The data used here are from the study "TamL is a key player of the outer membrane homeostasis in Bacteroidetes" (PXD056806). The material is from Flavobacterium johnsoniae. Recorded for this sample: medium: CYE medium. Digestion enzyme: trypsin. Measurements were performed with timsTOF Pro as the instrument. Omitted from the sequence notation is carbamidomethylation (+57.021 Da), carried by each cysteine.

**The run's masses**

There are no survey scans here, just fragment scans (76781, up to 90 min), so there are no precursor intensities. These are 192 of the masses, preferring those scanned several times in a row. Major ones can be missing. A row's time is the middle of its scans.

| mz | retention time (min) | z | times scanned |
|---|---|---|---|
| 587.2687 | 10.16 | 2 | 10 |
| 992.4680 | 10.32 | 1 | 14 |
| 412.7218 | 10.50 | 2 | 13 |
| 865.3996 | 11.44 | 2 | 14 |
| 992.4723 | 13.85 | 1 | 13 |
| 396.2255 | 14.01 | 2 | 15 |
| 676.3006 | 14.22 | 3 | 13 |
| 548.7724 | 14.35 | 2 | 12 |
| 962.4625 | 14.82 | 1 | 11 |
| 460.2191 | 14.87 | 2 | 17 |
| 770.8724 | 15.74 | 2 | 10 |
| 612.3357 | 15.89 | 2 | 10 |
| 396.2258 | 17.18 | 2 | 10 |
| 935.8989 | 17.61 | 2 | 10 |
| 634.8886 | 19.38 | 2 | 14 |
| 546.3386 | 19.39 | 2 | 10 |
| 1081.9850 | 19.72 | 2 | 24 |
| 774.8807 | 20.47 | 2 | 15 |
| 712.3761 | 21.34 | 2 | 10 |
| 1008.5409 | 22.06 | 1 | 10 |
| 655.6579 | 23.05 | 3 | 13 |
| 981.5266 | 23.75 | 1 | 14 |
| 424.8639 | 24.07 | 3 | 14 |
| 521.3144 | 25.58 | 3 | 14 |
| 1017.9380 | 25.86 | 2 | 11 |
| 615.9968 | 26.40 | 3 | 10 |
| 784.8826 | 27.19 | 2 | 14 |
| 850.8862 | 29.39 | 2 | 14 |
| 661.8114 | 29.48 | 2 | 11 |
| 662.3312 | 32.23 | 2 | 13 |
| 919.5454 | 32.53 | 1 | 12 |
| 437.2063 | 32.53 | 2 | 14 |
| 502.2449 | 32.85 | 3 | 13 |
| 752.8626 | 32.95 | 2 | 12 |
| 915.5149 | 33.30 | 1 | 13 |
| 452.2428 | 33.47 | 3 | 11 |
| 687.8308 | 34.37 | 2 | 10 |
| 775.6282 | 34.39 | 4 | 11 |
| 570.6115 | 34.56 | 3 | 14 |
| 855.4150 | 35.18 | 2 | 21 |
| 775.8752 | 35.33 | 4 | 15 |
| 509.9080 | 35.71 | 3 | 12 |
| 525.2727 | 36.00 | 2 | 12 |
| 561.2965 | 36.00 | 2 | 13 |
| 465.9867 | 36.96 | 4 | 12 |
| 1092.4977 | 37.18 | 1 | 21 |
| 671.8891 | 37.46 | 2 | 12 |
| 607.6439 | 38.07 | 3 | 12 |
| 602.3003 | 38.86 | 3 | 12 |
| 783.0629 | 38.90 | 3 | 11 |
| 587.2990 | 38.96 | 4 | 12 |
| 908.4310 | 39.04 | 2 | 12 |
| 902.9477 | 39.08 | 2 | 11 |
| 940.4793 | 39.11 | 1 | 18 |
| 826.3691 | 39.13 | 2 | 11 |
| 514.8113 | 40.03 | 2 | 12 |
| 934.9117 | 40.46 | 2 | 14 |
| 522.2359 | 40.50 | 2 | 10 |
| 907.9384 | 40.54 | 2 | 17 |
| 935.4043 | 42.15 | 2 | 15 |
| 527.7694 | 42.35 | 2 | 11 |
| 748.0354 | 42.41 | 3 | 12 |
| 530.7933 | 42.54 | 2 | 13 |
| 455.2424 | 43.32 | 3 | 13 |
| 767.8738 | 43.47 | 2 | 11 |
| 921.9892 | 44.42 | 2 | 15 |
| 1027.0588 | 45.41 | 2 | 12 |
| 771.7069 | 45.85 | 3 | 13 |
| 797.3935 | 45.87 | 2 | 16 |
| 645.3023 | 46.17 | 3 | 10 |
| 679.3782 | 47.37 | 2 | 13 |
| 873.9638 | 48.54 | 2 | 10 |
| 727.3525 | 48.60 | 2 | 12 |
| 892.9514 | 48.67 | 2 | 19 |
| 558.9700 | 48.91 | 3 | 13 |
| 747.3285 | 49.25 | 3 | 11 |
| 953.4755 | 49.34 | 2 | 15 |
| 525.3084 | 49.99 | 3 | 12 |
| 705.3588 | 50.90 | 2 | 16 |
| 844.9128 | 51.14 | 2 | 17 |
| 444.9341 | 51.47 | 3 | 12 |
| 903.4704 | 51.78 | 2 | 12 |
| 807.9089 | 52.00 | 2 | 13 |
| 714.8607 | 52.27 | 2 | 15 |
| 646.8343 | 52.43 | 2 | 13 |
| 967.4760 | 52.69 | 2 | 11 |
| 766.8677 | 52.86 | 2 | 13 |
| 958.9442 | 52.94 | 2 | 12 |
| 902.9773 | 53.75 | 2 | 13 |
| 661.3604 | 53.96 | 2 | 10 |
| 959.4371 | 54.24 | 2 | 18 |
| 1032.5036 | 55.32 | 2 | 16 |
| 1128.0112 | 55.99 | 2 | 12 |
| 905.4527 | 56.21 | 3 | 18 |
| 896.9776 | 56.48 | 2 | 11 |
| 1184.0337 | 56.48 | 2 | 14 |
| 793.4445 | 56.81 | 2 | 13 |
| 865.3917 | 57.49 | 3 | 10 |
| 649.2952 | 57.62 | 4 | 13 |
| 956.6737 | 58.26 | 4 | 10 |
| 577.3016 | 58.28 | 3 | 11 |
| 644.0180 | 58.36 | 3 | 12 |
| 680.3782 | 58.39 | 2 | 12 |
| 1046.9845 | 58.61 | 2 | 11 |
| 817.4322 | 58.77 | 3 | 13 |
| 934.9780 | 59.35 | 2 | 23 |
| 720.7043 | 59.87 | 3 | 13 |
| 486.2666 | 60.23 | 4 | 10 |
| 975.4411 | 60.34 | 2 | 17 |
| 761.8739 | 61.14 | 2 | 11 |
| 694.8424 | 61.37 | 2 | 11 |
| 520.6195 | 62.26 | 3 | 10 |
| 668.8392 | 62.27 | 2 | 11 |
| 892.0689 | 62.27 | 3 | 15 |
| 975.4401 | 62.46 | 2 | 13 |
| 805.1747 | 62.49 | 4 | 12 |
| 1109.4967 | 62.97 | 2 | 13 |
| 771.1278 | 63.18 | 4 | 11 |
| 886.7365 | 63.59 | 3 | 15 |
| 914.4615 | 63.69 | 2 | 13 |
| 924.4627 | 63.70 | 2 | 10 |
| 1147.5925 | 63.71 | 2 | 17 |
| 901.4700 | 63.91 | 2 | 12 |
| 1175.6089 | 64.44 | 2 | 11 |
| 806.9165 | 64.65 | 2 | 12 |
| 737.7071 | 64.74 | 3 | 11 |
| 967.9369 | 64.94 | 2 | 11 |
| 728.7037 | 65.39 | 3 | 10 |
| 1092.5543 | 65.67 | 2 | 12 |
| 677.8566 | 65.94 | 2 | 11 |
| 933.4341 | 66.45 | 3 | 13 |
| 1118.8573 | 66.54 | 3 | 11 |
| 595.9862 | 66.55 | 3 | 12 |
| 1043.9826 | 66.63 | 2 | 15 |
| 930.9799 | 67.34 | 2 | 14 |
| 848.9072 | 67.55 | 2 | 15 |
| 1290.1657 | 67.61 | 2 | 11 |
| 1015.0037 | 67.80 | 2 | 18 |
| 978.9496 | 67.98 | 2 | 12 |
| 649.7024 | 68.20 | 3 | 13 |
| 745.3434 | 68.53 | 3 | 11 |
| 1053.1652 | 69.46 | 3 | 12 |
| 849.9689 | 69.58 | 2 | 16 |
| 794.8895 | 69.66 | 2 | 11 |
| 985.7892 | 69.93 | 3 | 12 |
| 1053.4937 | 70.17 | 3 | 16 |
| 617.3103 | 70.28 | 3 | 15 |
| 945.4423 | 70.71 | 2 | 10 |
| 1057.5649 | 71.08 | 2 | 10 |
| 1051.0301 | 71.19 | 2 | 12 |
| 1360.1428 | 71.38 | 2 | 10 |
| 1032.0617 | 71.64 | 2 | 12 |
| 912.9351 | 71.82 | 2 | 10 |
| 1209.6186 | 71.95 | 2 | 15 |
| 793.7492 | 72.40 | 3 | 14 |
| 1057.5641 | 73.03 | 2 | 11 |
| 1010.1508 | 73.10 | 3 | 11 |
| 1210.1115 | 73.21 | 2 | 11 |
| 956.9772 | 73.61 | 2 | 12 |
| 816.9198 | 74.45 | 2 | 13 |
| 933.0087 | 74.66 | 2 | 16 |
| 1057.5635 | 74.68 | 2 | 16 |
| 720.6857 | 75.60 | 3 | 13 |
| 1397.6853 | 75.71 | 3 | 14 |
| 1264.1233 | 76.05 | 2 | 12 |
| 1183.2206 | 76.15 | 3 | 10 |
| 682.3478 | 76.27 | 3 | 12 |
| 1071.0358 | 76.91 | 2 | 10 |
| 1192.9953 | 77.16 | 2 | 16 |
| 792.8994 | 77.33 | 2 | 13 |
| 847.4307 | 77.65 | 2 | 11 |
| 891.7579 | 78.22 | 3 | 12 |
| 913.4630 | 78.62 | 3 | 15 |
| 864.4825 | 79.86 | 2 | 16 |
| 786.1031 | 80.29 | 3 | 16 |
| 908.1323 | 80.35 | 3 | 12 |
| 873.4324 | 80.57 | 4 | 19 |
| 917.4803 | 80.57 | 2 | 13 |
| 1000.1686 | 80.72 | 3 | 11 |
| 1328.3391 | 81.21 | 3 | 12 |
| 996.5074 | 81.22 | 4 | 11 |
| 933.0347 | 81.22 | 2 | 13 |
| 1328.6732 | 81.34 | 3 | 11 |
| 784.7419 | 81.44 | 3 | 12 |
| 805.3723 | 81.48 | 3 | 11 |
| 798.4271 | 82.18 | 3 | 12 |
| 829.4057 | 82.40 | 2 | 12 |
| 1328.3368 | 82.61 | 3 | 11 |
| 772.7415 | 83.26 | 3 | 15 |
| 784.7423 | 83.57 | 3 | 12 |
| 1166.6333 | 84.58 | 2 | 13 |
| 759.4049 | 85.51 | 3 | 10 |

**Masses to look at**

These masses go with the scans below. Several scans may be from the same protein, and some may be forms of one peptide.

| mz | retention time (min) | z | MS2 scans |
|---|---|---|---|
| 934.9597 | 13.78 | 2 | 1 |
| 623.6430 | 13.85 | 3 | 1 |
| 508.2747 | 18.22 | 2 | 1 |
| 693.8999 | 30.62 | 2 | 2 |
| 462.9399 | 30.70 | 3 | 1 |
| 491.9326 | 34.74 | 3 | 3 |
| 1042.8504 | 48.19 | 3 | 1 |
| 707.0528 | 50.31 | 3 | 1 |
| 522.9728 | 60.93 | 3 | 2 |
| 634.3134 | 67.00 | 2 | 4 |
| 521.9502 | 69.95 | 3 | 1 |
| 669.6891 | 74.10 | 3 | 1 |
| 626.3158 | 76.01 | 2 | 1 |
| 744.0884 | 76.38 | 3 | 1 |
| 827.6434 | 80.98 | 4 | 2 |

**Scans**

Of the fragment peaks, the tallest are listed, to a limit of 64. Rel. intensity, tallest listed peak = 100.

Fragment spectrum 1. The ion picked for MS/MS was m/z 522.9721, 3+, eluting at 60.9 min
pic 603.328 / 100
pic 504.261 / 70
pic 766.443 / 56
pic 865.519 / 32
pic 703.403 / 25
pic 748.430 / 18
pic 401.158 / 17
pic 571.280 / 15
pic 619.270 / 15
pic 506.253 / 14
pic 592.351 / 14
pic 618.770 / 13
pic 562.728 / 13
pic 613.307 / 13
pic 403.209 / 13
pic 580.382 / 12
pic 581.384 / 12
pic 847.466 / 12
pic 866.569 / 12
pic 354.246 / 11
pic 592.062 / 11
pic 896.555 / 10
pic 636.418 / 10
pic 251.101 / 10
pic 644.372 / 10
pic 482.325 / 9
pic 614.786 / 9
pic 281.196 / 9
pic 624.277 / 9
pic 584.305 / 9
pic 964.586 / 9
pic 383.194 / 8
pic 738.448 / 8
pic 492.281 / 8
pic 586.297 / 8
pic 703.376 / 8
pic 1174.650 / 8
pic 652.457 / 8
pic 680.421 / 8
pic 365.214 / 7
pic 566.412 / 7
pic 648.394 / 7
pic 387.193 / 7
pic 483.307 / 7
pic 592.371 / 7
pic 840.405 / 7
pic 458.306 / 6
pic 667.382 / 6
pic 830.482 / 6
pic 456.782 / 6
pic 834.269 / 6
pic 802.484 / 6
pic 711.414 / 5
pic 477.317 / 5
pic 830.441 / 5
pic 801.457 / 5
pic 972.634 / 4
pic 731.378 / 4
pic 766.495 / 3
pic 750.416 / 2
Identified fragments:
| m/z | ion |
|---|---|
| 403.209 | y3 |
| 504.261 | y4 |
| 603.328 | y5 |
| 801.457 | y7 |
| 648.394 | y12(2+) |
| 748.430 | y14(2+) |
| 667.382 | b7 |
| 766.443 | b8 |
| 865.519 | b9 |
| 964.586 | b10 |
| 586.297 | y5-NH3 |
| 592.351 | b6-H2O |
| 738.448 | a8 |
| 580.382 | internal-PKGVVV |
Likeliest peptide: AAELPKGVVVVTMPR
Probability: 99%
Other possibilities: nothing close
From: Dihydrolipoamide acetyltransferase component of pyruvate dehydrogenase complex (Fjoh_1552, A5FJN7)

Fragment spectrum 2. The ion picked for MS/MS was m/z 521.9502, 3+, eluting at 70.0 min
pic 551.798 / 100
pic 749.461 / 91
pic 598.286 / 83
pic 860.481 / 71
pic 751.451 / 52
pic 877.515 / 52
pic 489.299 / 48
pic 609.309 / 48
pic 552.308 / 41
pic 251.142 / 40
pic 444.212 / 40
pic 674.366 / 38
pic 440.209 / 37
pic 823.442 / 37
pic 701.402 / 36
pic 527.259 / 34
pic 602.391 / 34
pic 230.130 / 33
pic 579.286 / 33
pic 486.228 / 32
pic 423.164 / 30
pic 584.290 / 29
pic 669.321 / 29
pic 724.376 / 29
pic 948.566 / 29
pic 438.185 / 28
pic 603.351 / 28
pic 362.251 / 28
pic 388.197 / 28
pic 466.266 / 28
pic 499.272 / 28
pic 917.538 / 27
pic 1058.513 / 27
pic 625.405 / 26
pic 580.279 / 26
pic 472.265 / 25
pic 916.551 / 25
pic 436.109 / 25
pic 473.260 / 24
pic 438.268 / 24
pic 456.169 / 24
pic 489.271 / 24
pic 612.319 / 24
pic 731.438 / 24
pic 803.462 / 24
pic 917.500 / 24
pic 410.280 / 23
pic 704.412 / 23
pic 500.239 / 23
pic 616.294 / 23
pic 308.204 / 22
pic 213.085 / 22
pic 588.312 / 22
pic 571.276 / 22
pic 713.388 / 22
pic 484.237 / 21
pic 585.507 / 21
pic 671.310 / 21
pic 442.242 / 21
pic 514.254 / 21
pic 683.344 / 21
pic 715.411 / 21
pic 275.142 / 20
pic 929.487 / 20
Identified fragments:
| m/z | ion |
|---|---|
| 489.299 | y4 |
| 602.391 | y5 |
| 749.461 | y6 |
| 877.515 | y7 |
| 948.566 | y8 |
| 616.294 | b7 |
| 731.438 | y6-H2O |
| 860.481 | y7-NH3 |
| 466.266 | y8-NH3(2+) |
| 440.209 | b5-H2O |
| 598.286 | b7-H2O |
| 669.321 | b8-H2O |
| 1058.513 | b11-NH3 |
Likeliest peptide: TIDGATGAQFLQTLK
Probability: 90%
Other possibilities: nothing close
From: Dihydrolipoamide acetyltransferase component of pyruvate dehydrogenase complex (Fjoh_1552, A5FJN7)

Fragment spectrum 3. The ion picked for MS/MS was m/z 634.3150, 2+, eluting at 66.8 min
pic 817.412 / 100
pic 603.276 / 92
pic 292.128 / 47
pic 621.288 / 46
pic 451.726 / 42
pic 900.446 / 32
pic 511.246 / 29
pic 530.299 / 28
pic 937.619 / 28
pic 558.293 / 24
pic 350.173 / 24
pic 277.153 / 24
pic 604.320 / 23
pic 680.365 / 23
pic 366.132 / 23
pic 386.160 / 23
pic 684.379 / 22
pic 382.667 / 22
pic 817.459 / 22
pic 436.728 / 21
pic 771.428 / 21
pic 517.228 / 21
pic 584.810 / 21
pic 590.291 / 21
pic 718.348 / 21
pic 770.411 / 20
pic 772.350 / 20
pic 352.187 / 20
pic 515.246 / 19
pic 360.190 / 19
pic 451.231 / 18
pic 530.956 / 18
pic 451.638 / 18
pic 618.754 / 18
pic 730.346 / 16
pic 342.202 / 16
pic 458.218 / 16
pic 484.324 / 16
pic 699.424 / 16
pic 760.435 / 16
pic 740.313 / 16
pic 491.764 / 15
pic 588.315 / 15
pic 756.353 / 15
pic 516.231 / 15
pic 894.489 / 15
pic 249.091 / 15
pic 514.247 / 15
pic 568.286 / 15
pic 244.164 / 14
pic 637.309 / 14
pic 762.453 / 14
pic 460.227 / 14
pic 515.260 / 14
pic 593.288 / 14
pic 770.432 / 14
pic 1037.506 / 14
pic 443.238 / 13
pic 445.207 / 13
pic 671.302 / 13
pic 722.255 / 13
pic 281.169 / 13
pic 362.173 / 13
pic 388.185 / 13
Identified fragments:
| m/z | ion |
|---|---|
| 350.173 | y3 |
| 292.128 | b2 |
| 621.288 | b5 |
| 718.348 | b6 |
| 817.412 | b7 |
| 388.185 | b3-NH3 |
| 517.228 | b4-NH3 |
| 603.276 | b5-H2O |
| 900.446 | b8-H2O |
| 362.173 | internal-TM(+15.99)L |
| 558.293 | internal-PVTM(+15.99)L |
Likeliest peptide: QYIESPVTM(+15.99)LA
Probability: 99%
Other possibilities: nothing close
From: Dihydrolipoamide acetyltransferase component of pyruvate dehydrogenase complex (Fjoh_1552, A5FJN7)

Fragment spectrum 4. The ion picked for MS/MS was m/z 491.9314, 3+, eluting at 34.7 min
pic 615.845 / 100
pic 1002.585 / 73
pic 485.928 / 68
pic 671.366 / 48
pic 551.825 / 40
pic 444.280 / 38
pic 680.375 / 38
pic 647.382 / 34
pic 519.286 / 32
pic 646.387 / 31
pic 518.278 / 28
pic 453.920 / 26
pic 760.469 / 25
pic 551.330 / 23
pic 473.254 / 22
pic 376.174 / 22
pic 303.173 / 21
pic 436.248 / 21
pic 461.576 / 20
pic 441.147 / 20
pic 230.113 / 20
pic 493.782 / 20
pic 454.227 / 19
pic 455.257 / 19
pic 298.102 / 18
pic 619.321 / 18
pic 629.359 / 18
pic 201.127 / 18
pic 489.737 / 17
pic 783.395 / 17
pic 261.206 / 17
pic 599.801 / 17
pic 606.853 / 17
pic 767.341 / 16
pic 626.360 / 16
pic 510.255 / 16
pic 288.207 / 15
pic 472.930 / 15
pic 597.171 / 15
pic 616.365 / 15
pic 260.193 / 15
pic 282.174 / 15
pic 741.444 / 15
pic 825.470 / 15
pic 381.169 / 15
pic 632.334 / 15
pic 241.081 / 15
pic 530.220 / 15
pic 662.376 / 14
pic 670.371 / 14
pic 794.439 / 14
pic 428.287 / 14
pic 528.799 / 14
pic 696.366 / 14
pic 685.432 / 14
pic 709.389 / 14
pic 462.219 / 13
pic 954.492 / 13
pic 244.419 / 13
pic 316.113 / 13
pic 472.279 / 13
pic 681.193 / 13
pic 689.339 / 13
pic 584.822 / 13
Identified fragments: no ion series assigned
Likeliest peptide: unknown

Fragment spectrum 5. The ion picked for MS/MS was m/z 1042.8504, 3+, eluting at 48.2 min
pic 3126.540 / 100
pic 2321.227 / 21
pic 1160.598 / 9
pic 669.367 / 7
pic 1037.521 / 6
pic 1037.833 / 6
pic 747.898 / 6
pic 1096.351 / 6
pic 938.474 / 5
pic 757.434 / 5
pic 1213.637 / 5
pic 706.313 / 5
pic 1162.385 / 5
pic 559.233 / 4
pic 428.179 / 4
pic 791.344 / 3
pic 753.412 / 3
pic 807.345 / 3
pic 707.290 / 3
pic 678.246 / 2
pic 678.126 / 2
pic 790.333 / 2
Identified fragments:
| m/z | ion |
|---|---|
| 747.898 | y16(2+) |
| 1160.598 | y25(2+) |
| 559.233 | b5 |
| 706.313 | b6 |
| 807.345 | b7 |
| 790.333 | b7-NH3 |
| 3126.540 | p |
Likeliest peptide: SDIENFTPSAQAQTAASAPAAKQEASAPAAPK
Probability: 60%
Other possibilities: nothing close
From: Dihydrolipoamide acetyltransferase component of pyruvate dehydrogenase complex (Fjoh_1552, A5FJN7), if the peptide is right

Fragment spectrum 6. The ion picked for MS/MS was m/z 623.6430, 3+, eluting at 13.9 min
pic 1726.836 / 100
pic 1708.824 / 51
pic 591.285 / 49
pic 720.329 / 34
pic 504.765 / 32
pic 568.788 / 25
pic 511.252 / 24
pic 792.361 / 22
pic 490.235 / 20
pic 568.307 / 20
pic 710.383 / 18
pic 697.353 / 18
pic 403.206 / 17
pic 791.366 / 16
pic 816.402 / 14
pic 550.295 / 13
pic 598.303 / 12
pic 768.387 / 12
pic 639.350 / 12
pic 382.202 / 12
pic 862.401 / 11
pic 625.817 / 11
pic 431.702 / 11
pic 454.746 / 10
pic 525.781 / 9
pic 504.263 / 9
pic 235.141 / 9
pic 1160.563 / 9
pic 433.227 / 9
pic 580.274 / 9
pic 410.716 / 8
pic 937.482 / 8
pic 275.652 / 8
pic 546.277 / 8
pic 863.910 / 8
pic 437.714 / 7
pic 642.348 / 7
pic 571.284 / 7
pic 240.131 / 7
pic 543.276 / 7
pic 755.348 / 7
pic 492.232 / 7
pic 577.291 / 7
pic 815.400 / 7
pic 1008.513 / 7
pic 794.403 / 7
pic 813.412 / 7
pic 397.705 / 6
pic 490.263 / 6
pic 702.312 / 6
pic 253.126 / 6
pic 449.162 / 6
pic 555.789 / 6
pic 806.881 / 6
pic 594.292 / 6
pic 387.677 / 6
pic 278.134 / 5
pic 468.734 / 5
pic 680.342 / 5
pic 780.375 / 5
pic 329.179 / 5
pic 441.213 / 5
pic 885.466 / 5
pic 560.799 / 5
Identified fragments:
| m/z | ion |
|---|---|
| 403.206 | y4 |
| 490.235 | y5 |
| 591.285 | y6 |
| 720.329 | y7 |
| 791.366 | y8 |
| 862.401 | y9 |
| 431.702 | y9(2+) |
| 580.274 | y12(2+) |
| 815.400 | y17(2+) |
| 1726.836 | y18 |
| 863.910 | y18(2+) |
| 240.131 | b3 |
| 382.202 | b5 |
| 511.252 | b6 |
| 639.350 | b7 |
| 710.383 | b8 |
| 468.734 | b10(2+) |
| 504.263 | b11(2+) |
| 702.312 | y7-H2O |
| 387.677 | y8-NH3(2+) |
| 806.881 | y17-NH3(2+) |
| 1708.824 | y18-H2O |
| 568.307 | internal-PAAEKA |
Likeliest peptide: AAPAAEKAPEAAAETSNGGR
Probability: 99%
Other possibilities: nothing close
From: Dihydrolipoamide acetyltransferase component of pyruvate dehydrogenase complex (Fjoh_1552, A5FJN7)

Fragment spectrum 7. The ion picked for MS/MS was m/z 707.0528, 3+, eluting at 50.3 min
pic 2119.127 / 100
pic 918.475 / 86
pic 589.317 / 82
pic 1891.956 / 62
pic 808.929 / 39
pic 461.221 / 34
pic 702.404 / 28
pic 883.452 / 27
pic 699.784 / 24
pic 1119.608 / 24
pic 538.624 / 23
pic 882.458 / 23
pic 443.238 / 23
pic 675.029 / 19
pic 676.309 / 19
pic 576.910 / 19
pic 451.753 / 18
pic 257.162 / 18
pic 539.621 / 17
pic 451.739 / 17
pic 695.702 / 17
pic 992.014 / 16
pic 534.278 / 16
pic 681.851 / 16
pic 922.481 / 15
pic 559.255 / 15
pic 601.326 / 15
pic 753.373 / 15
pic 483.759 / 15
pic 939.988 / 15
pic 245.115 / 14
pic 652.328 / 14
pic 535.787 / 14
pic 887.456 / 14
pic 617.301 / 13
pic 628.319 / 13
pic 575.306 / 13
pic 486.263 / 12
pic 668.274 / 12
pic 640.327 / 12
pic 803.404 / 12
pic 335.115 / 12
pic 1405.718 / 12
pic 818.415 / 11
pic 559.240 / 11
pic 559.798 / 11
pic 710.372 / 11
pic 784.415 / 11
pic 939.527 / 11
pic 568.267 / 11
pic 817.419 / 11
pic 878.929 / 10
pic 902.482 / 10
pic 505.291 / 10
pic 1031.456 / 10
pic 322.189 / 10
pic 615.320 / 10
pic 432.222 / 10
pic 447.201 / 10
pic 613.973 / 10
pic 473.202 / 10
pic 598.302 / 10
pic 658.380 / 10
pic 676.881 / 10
Identified fragments:
| m/z | ion |
|---|---|
| 461.221 | y4 |
| 589.317 | y5 |
| 702.404 | y6 |
| 817.419 | y7 |
| 918.475 | y8 |
| 559.798 | y10(2+) |
| 1405.718 | y13 |
| 808.929 | y15(2+) |
| 882.458 | y16(2+) |
| 1891.956 | y17 |
| 902.482 | b8 |
| 451.739 | b8(2+) |
| 601.326 | b11(2+) |
| 486.263 | b4-NH3 |
| 535.787 | b10-H2O(2+) |
| 2119.127 | p |
| 818.415 | y7 M+1 |
Likeliest peptide: VKQFPNSTVSITDIKPCGK
Probability: 90%
Other possibilities: nothing close
From: Lipid/polyisoprenoid-binding YceI-like domain-containing protein (SAMN05444388_101125, A0A1M5FVG6)

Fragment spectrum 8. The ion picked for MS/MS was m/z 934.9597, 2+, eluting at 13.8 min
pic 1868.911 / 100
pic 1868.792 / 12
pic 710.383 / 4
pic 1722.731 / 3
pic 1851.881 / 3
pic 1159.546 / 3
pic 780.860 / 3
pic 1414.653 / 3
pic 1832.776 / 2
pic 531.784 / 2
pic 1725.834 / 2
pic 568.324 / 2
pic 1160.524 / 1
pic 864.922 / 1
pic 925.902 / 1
Identified fragments:
| m/z | ion |
|---|---|
| 1159.546 | y12 |
| 710.383 | b8 |
| 1868.911 | p |
Likeliest peptide: AAPAAEKAPEAAAETSNGGR
Probability: 60%
Other possibilities: nothing close
From: Dihydrolipoamide acetyltransferase component of pyruvate dehydrogenase complex (Fjoh_1552, A5FJN7), if the peptide is right

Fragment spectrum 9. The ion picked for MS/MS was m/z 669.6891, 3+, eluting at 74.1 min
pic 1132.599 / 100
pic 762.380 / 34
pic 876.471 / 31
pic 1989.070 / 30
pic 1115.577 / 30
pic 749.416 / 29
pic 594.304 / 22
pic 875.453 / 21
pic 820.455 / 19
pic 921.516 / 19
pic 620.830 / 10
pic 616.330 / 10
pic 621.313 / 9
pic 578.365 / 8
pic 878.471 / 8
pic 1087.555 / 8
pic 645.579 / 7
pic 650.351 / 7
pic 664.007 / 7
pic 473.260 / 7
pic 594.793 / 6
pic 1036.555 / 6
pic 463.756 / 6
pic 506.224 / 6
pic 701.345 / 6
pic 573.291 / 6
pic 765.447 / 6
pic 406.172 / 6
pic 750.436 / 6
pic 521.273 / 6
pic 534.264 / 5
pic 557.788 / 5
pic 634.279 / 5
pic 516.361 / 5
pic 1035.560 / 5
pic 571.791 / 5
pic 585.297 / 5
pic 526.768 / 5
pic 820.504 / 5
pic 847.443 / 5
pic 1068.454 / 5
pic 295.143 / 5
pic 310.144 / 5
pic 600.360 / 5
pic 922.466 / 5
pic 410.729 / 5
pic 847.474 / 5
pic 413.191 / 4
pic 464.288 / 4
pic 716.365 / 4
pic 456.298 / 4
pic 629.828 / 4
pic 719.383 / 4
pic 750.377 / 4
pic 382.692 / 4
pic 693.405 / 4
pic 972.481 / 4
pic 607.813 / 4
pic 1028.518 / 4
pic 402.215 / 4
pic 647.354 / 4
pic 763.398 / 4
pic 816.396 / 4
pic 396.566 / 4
Identified fragments: no ion series assigned
Likeliest peptide: not identified

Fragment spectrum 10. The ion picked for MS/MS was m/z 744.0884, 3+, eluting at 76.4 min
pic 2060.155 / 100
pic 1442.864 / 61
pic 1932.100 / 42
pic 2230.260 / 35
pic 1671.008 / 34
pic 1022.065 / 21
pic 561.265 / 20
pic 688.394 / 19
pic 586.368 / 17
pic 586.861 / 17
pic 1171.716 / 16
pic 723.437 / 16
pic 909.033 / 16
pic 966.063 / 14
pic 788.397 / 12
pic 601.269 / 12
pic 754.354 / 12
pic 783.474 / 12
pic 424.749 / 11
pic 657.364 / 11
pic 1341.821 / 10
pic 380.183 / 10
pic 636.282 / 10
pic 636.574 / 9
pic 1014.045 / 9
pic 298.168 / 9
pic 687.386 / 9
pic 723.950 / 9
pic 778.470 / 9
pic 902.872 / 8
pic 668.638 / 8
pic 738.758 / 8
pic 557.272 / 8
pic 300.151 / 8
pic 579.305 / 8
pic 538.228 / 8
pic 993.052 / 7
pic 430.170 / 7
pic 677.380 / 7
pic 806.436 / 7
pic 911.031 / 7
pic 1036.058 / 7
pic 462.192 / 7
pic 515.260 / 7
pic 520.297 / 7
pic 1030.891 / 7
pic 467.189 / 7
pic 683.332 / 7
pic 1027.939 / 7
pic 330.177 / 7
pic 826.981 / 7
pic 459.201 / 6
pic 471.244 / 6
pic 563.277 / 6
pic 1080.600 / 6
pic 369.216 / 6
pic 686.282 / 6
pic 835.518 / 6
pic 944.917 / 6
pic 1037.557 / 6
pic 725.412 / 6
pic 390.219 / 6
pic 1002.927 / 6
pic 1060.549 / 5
Identified fragments:
| m/z | ion |
|---|---|
| 1171.716 | y10 |
| 586.368 | y10(2+) |
| 1341.821 | y12 |
| 1442.864 | y13 |
| 778.470 | y14(2+) |
| 909.033 | y16(2+) |
| 966.063 | y17(2+) |
| 2060.155 | y18 |
| 687.386 | y18(3+) |
| 300.151 | b3 |
| 561.265 | b5 |
| 788.397 | b7 |
| 826.981 | y15-NH3(2+) |
| 1022.065 | y18-NH3(2+) |
| 2230.260 | p |
| 369.216 | internal-TGIP |
Likeliest peptide: AVENFNITGIPISKEPLFIK
Probability: 90%
Other possibilities: nothing close
From: Aspartate ammonia-lyase (SAMN05444388_104181, A0A1M5MI42)

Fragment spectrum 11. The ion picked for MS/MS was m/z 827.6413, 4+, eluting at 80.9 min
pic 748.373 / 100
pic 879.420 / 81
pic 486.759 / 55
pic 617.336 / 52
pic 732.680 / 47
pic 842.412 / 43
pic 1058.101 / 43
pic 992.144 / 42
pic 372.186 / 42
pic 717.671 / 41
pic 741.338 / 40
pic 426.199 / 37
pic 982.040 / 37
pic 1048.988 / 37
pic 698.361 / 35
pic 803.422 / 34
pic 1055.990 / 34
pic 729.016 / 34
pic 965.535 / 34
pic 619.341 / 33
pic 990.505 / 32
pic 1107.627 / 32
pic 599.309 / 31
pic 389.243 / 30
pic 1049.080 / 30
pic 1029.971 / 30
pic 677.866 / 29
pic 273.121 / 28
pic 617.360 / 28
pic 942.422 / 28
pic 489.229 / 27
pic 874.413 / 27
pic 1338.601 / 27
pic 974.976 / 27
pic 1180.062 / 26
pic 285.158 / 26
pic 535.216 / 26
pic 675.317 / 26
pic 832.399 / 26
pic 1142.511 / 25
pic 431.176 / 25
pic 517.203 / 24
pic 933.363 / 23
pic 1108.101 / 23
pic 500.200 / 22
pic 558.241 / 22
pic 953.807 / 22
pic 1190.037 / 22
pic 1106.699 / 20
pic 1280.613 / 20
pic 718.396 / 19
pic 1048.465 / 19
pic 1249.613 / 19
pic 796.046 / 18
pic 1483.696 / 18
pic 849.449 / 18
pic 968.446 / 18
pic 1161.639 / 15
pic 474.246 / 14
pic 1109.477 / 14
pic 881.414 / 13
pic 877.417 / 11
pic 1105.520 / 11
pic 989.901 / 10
Identified fragments: no ion series assigned
Likeliest peptide: no confident match
Seems to contain ions of: EGFNSEEASEVIHKEIEEATSLEMPMLEK/4 at m/z 827.39, with b5 535.216, y5 617.336, y6 748.373, y7 877.417, y8 990.505, y11 1249.613

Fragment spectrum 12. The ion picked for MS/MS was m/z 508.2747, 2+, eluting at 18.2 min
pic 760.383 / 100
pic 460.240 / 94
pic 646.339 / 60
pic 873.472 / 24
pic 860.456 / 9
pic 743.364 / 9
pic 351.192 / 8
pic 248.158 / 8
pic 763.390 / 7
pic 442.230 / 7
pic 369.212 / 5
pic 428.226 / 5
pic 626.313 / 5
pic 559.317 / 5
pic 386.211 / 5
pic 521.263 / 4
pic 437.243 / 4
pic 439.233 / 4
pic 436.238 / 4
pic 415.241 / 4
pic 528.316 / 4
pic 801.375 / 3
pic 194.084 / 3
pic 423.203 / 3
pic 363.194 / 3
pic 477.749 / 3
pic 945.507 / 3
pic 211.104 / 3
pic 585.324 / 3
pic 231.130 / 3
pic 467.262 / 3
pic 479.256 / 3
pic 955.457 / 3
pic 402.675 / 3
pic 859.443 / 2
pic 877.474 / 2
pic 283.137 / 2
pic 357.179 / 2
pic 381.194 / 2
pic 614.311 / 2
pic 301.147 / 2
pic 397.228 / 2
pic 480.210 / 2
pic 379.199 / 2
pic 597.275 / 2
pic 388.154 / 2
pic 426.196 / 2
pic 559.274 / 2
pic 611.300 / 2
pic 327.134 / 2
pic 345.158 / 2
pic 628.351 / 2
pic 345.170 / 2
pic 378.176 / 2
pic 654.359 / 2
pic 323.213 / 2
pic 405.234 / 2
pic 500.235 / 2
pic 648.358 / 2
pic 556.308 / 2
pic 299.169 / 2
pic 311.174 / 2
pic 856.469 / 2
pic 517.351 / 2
Identified fragments:
| m/z | ion |
|---|---|
| 248.158 | y2 |
| 363.194 | y3 |
| 460.240 | y4 |
| 559.317 | y5 |
| 646.339 | y6 |
| 760.383 | y7 |
| 873.472 | y8 |
| 437.243 | y8(2+) |
| 556.308 | b6 |
| 231.130 | y2-NH3 |
| 345.170 | y3-H2O |
| 442.230 | y4-H2O |
| 743.364 | y7-NH3 |
| 428.226 | y8-H2O(2+) |
| 439.233 | b5-H2O |
| 528.316 | a6 |
| 299.169 | internal-AIN |
Likeliest peptide: AAINSVPDTK
Probability: 99%
Other possibilities: nothing close
From: Dihydrolipoamide acetyltransferase component of pyruvate dehydrogenase complex (Fjoh_1552, A5FJN7)

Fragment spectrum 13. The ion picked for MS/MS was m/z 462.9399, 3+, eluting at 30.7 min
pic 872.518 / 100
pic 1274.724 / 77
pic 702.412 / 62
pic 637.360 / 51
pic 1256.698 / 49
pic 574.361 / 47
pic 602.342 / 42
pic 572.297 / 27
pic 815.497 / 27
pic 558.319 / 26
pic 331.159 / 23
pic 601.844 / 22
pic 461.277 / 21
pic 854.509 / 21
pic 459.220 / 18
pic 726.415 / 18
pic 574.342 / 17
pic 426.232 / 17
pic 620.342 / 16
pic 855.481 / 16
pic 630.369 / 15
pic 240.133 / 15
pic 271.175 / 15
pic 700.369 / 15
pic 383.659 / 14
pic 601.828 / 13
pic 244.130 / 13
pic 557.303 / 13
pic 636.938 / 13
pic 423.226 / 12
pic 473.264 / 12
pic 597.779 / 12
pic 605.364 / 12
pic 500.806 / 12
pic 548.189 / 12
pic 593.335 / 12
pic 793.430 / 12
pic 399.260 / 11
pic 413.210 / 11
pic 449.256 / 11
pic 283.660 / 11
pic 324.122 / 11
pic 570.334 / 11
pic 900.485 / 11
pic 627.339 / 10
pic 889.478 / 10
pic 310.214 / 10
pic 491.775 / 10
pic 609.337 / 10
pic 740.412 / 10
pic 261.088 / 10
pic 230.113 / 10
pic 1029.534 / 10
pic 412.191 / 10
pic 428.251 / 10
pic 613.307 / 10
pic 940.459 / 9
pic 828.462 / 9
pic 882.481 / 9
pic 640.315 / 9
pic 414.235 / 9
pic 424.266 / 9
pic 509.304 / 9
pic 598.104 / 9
Identified fragments:
| m/z | ion |
|---|---|
| 461.277 | y4 |
| 574.361 | y5 |
| 702.412 | y6 |
| 815.497 | y7 |
| 872.518 | y8 |
| 500.806 | y9(2+) |
| 558.319 | y10(2+) |
| 601.844 | y11(2+) |
| 637.360 | y12(2+) |
| 572.297 | b6 |
| 854.509 | y8-H2O |
| 855.481 | y8-NH3 |
| 428.251 | y8-NH3(2+) |
| 593.335 | y11-NH3(2+) |
| 1256.698 | y12-NH3 |
| 244.130 | internal-DK |
| 331.159 | internal-SDK |
| 414.235 | internal-DKGI |
Likeliest peptide: IASDKGIQLSQVK
Probability: 99%
Other possibilities: nothing close
From: Dihydrolipoamide acetyltransferase component of pyruvate dehydrogenase complex (Fjoh_1552, A5FJN7)

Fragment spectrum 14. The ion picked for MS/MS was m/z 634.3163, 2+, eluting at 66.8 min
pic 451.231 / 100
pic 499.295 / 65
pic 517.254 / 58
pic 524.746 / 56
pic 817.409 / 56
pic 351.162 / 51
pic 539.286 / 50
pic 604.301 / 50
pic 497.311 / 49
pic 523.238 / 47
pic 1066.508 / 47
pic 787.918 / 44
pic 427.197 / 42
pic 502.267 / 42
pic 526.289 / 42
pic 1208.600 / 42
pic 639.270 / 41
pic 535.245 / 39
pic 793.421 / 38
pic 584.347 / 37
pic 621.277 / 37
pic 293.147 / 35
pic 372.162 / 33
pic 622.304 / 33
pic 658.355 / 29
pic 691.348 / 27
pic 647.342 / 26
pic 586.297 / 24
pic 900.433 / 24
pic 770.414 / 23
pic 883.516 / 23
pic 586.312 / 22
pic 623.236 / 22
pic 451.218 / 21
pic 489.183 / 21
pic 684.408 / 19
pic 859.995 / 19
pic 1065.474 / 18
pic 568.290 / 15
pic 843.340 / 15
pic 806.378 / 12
Identified fragments:
| m/z | ion |
|---|---|
| 451.218 | y4 |
| 647.342 | y6 |
| 621.277 | b5 |
| 817.409 | b7 |
| 1065.474 | b9 |
| 900.433 | b8-H2O |
Likeliest peptide: QYIESPVTM(+15.99)LA
Probability: 90%
Other possibilities: nothing close
From: Dihydrolipoamide acetyltransferase component of pyruvate dehydrogenase complex (Fjoh_1552, A5FJN7)

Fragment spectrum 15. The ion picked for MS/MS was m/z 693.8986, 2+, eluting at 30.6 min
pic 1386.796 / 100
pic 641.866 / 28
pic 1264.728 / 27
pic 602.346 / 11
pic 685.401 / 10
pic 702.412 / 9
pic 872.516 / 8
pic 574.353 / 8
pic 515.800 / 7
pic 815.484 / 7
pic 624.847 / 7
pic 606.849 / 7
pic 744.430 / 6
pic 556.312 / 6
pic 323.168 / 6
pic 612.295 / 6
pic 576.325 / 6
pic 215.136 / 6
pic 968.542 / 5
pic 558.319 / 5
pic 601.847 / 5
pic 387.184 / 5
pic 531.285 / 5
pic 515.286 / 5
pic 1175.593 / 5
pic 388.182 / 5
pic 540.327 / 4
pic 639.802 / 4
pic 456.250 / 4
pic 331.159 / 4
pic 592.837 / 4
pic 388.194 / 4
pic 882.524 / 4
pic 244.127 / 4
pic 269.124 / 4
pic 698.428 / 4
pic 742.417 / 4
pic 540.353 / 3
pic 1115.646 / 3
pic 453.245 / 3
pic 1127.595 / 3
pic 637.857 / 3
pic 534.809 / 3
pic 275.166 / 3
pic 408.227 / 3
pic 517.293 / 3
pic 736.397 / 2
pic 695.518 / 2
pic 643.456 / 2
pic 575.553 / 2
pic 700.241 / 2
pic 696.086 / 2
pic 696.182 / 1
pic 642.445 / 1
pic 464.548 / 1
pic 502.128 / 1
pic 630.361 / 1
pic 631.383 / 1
The same neutral mass as scan 13, in a different charge state and at about the same time. Shared peaks include that scan's y5, y6, y7, y8, y10(2+) and y11(2+).
Identified fragments:
| m/z | ion |
|---|---|
| 574.353 | y5 |
| 702.412 | y6 |
| 815.484 | y7 |
| 872.516 | y8 |
| 1115.646 | y10 |
| 558.319 | y10(2+) |
| 601.847 | y11(2+) |
| 387.184 | b4 |
| 515.286 | b5 |
| 685.401 | b7 |
| 592.837 | y11-H2O(2+) |
| 1386.796 | p |
Likeliest peptide: IASDKGIQLSQVK
Probability: 99%
Other possibilities: nothing close
From: Dihydrolipoamide acetyltransferase component of pyruvate dehydrogenase complex (Fjoh_1552, A5FJN7)

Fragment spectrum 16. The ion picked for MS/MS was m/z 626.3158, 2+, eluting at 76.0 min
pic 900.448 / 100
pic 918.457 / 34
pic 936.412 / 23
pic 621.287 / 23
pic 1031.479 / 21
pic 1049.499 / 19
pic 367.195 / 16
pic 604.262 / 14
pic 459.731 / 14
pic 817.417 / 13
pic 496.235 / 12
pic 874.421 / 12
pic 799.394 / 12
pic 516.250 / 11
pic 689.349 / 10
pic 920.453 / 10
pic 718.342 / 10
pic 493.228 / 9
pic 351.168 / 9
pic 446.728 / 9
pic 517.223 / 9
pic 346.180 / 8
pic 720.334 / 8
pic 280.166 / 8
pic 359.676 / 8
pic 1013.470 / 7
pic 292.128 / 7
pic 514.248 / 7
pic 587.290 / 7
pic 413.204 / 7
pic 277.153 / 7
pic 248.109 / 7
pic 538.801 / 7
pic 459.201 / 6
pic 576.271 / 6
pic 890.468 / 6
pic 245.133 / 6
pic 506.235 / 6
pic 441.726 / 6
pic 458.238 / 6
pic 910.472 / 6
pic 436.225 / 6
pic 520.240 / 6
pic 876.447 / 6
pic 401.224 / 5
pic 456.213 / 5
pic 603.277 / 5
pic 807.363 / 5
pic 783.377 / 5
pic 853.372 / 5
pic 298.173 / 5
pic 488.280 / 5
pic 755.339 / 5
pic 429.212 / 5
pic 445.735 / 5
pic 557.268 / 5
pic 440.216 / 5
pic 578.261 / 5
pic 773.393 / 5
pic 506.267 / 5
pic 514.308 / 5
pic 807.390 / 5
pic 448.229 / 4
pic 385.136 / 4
Relative to scan 3, the neutral mass is about 16.00 Da lighter. The peaks in common include that scan's b2, b5, b6 and b7.
Identified fragments:
| m/z | ion |
|---|---|
| 292.128 | b2 |
| 621.287 | b5 |
| 718.342 | b6 |
| 817.417 | b7 |
| 918.457 | b8 |
| 1049.499 | b9 |
| 516.250 | b4-H2O |
| 603.277 | b5-H2O |
| 604.262 | b5-NH3 |
| 799.394 | b7-H2O |
| 900.448 | b8-H2O |
| 1031.479 | b9-H2O |
| 890.468 | a8 |
| 245.133 | internal-ML |
| 277.153 | internal-YI |
| 346.180 | internal-TML |
| 413.204 | internal-ESPV |
| 493.228 | internal-YIES |
Likeliest peptide: QYIESPVTMLA
Probability: 99%
Other possibilities: nothing close
From: Dihydrolipoamide acetyltransferase component of pyruvate dehydrogenase complex (Fjoh_1552, A5FJN7)

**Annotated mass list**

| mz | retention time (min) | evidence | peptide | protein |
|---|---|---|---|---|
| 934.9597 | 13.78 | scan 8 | AAPAAEKAPEAAAETSNGGR (uncertain) | Dihydrolipoamide acetyltransferase component of pyruvate dehydrogenase complex (A5FJN7), if the peptide is right |
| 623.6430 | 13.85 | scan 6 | AAPAAEKAPEAAAETSNGGR | Dihydrolipoamide acetyltransferase component of pyruvate dehydrogenase complex (A5FJN7) |
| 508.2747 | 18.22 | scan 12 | AAINSVPDTK | Dihydrolipoamide acetyltransferase component of pyruvate dehydrogenase complex (A5FJN7) |
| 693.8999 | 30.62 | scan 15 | IASDKGIQLSQVK | Dihydrolipoamide acetyltransferase component of pyruvate dehydrogenase complex (A5FJN7) |
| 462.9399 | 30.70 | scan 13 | IASDKGIQLSQVK | Dihydrolipoamide acetyltransferase component of pyruvate dehydrogenase complex (A5FJN7) |
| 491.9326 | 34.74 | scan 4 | no label | - |
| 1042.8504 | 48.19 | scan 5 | SDIENFTPSAQAQTAASAPAAKQEASAPAAPK (uncertain) | Dihydrolipoamide acetyltransferase component of pyruvate dehydrogenase complex (A5FJN7), if the peptide is right |
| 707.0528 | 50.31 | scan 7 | VKQFPNSTVSITDIKPCGK | Lipid/polyisoprenoid-binding YceI-like domain-containing protein (A0A1M5FVG6) |
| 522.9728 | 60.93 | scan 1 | AAELPKGVVVVTMPR | Dihydrolipoamide acetyltransferase component of pyruvate dehydrogenase complex (A5FJN7) |
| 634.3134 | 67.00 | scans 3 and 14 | QYIESPVTM(+15.99)LA | Dihydrolipoamide acetyltransferase component of pyruvate dehydrogenase complex (A5FJN7) |
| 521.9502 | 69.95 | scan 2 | TIDGATGAQFLQTLK | Dihydrolipoamide acetyltransferase component of pyruvate dehydrogenase complex (A5FJN7) |
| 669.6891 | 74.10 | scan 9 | no label | - |
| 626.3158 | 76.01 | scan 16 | QYIESPVTMLA | Dihydrolipoamide acetyltransferase component of pyruvate dehydrogenase complex (A5FJN7) |
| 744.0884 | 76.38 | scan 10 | AVENFNITGIPISKEPLFIK | Aspartate ammonia-lyase (A0A1M5MI42) |
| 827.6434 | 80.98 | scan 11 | no label | - |

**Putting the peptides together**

- Scans 1, 2, 3, 6, 12, 13, 14, 15 and 16: 6 peptides of Dihydrolipoamide acetyltransferase component of pyruvate dehydrogenase complex (Fjoh_1552, A5FJN7). These scans cover residues 117-131, 229-248, 258-270, 364-373 and 520-545 of its 545 residues. Scans 5 and 8 may belong here too.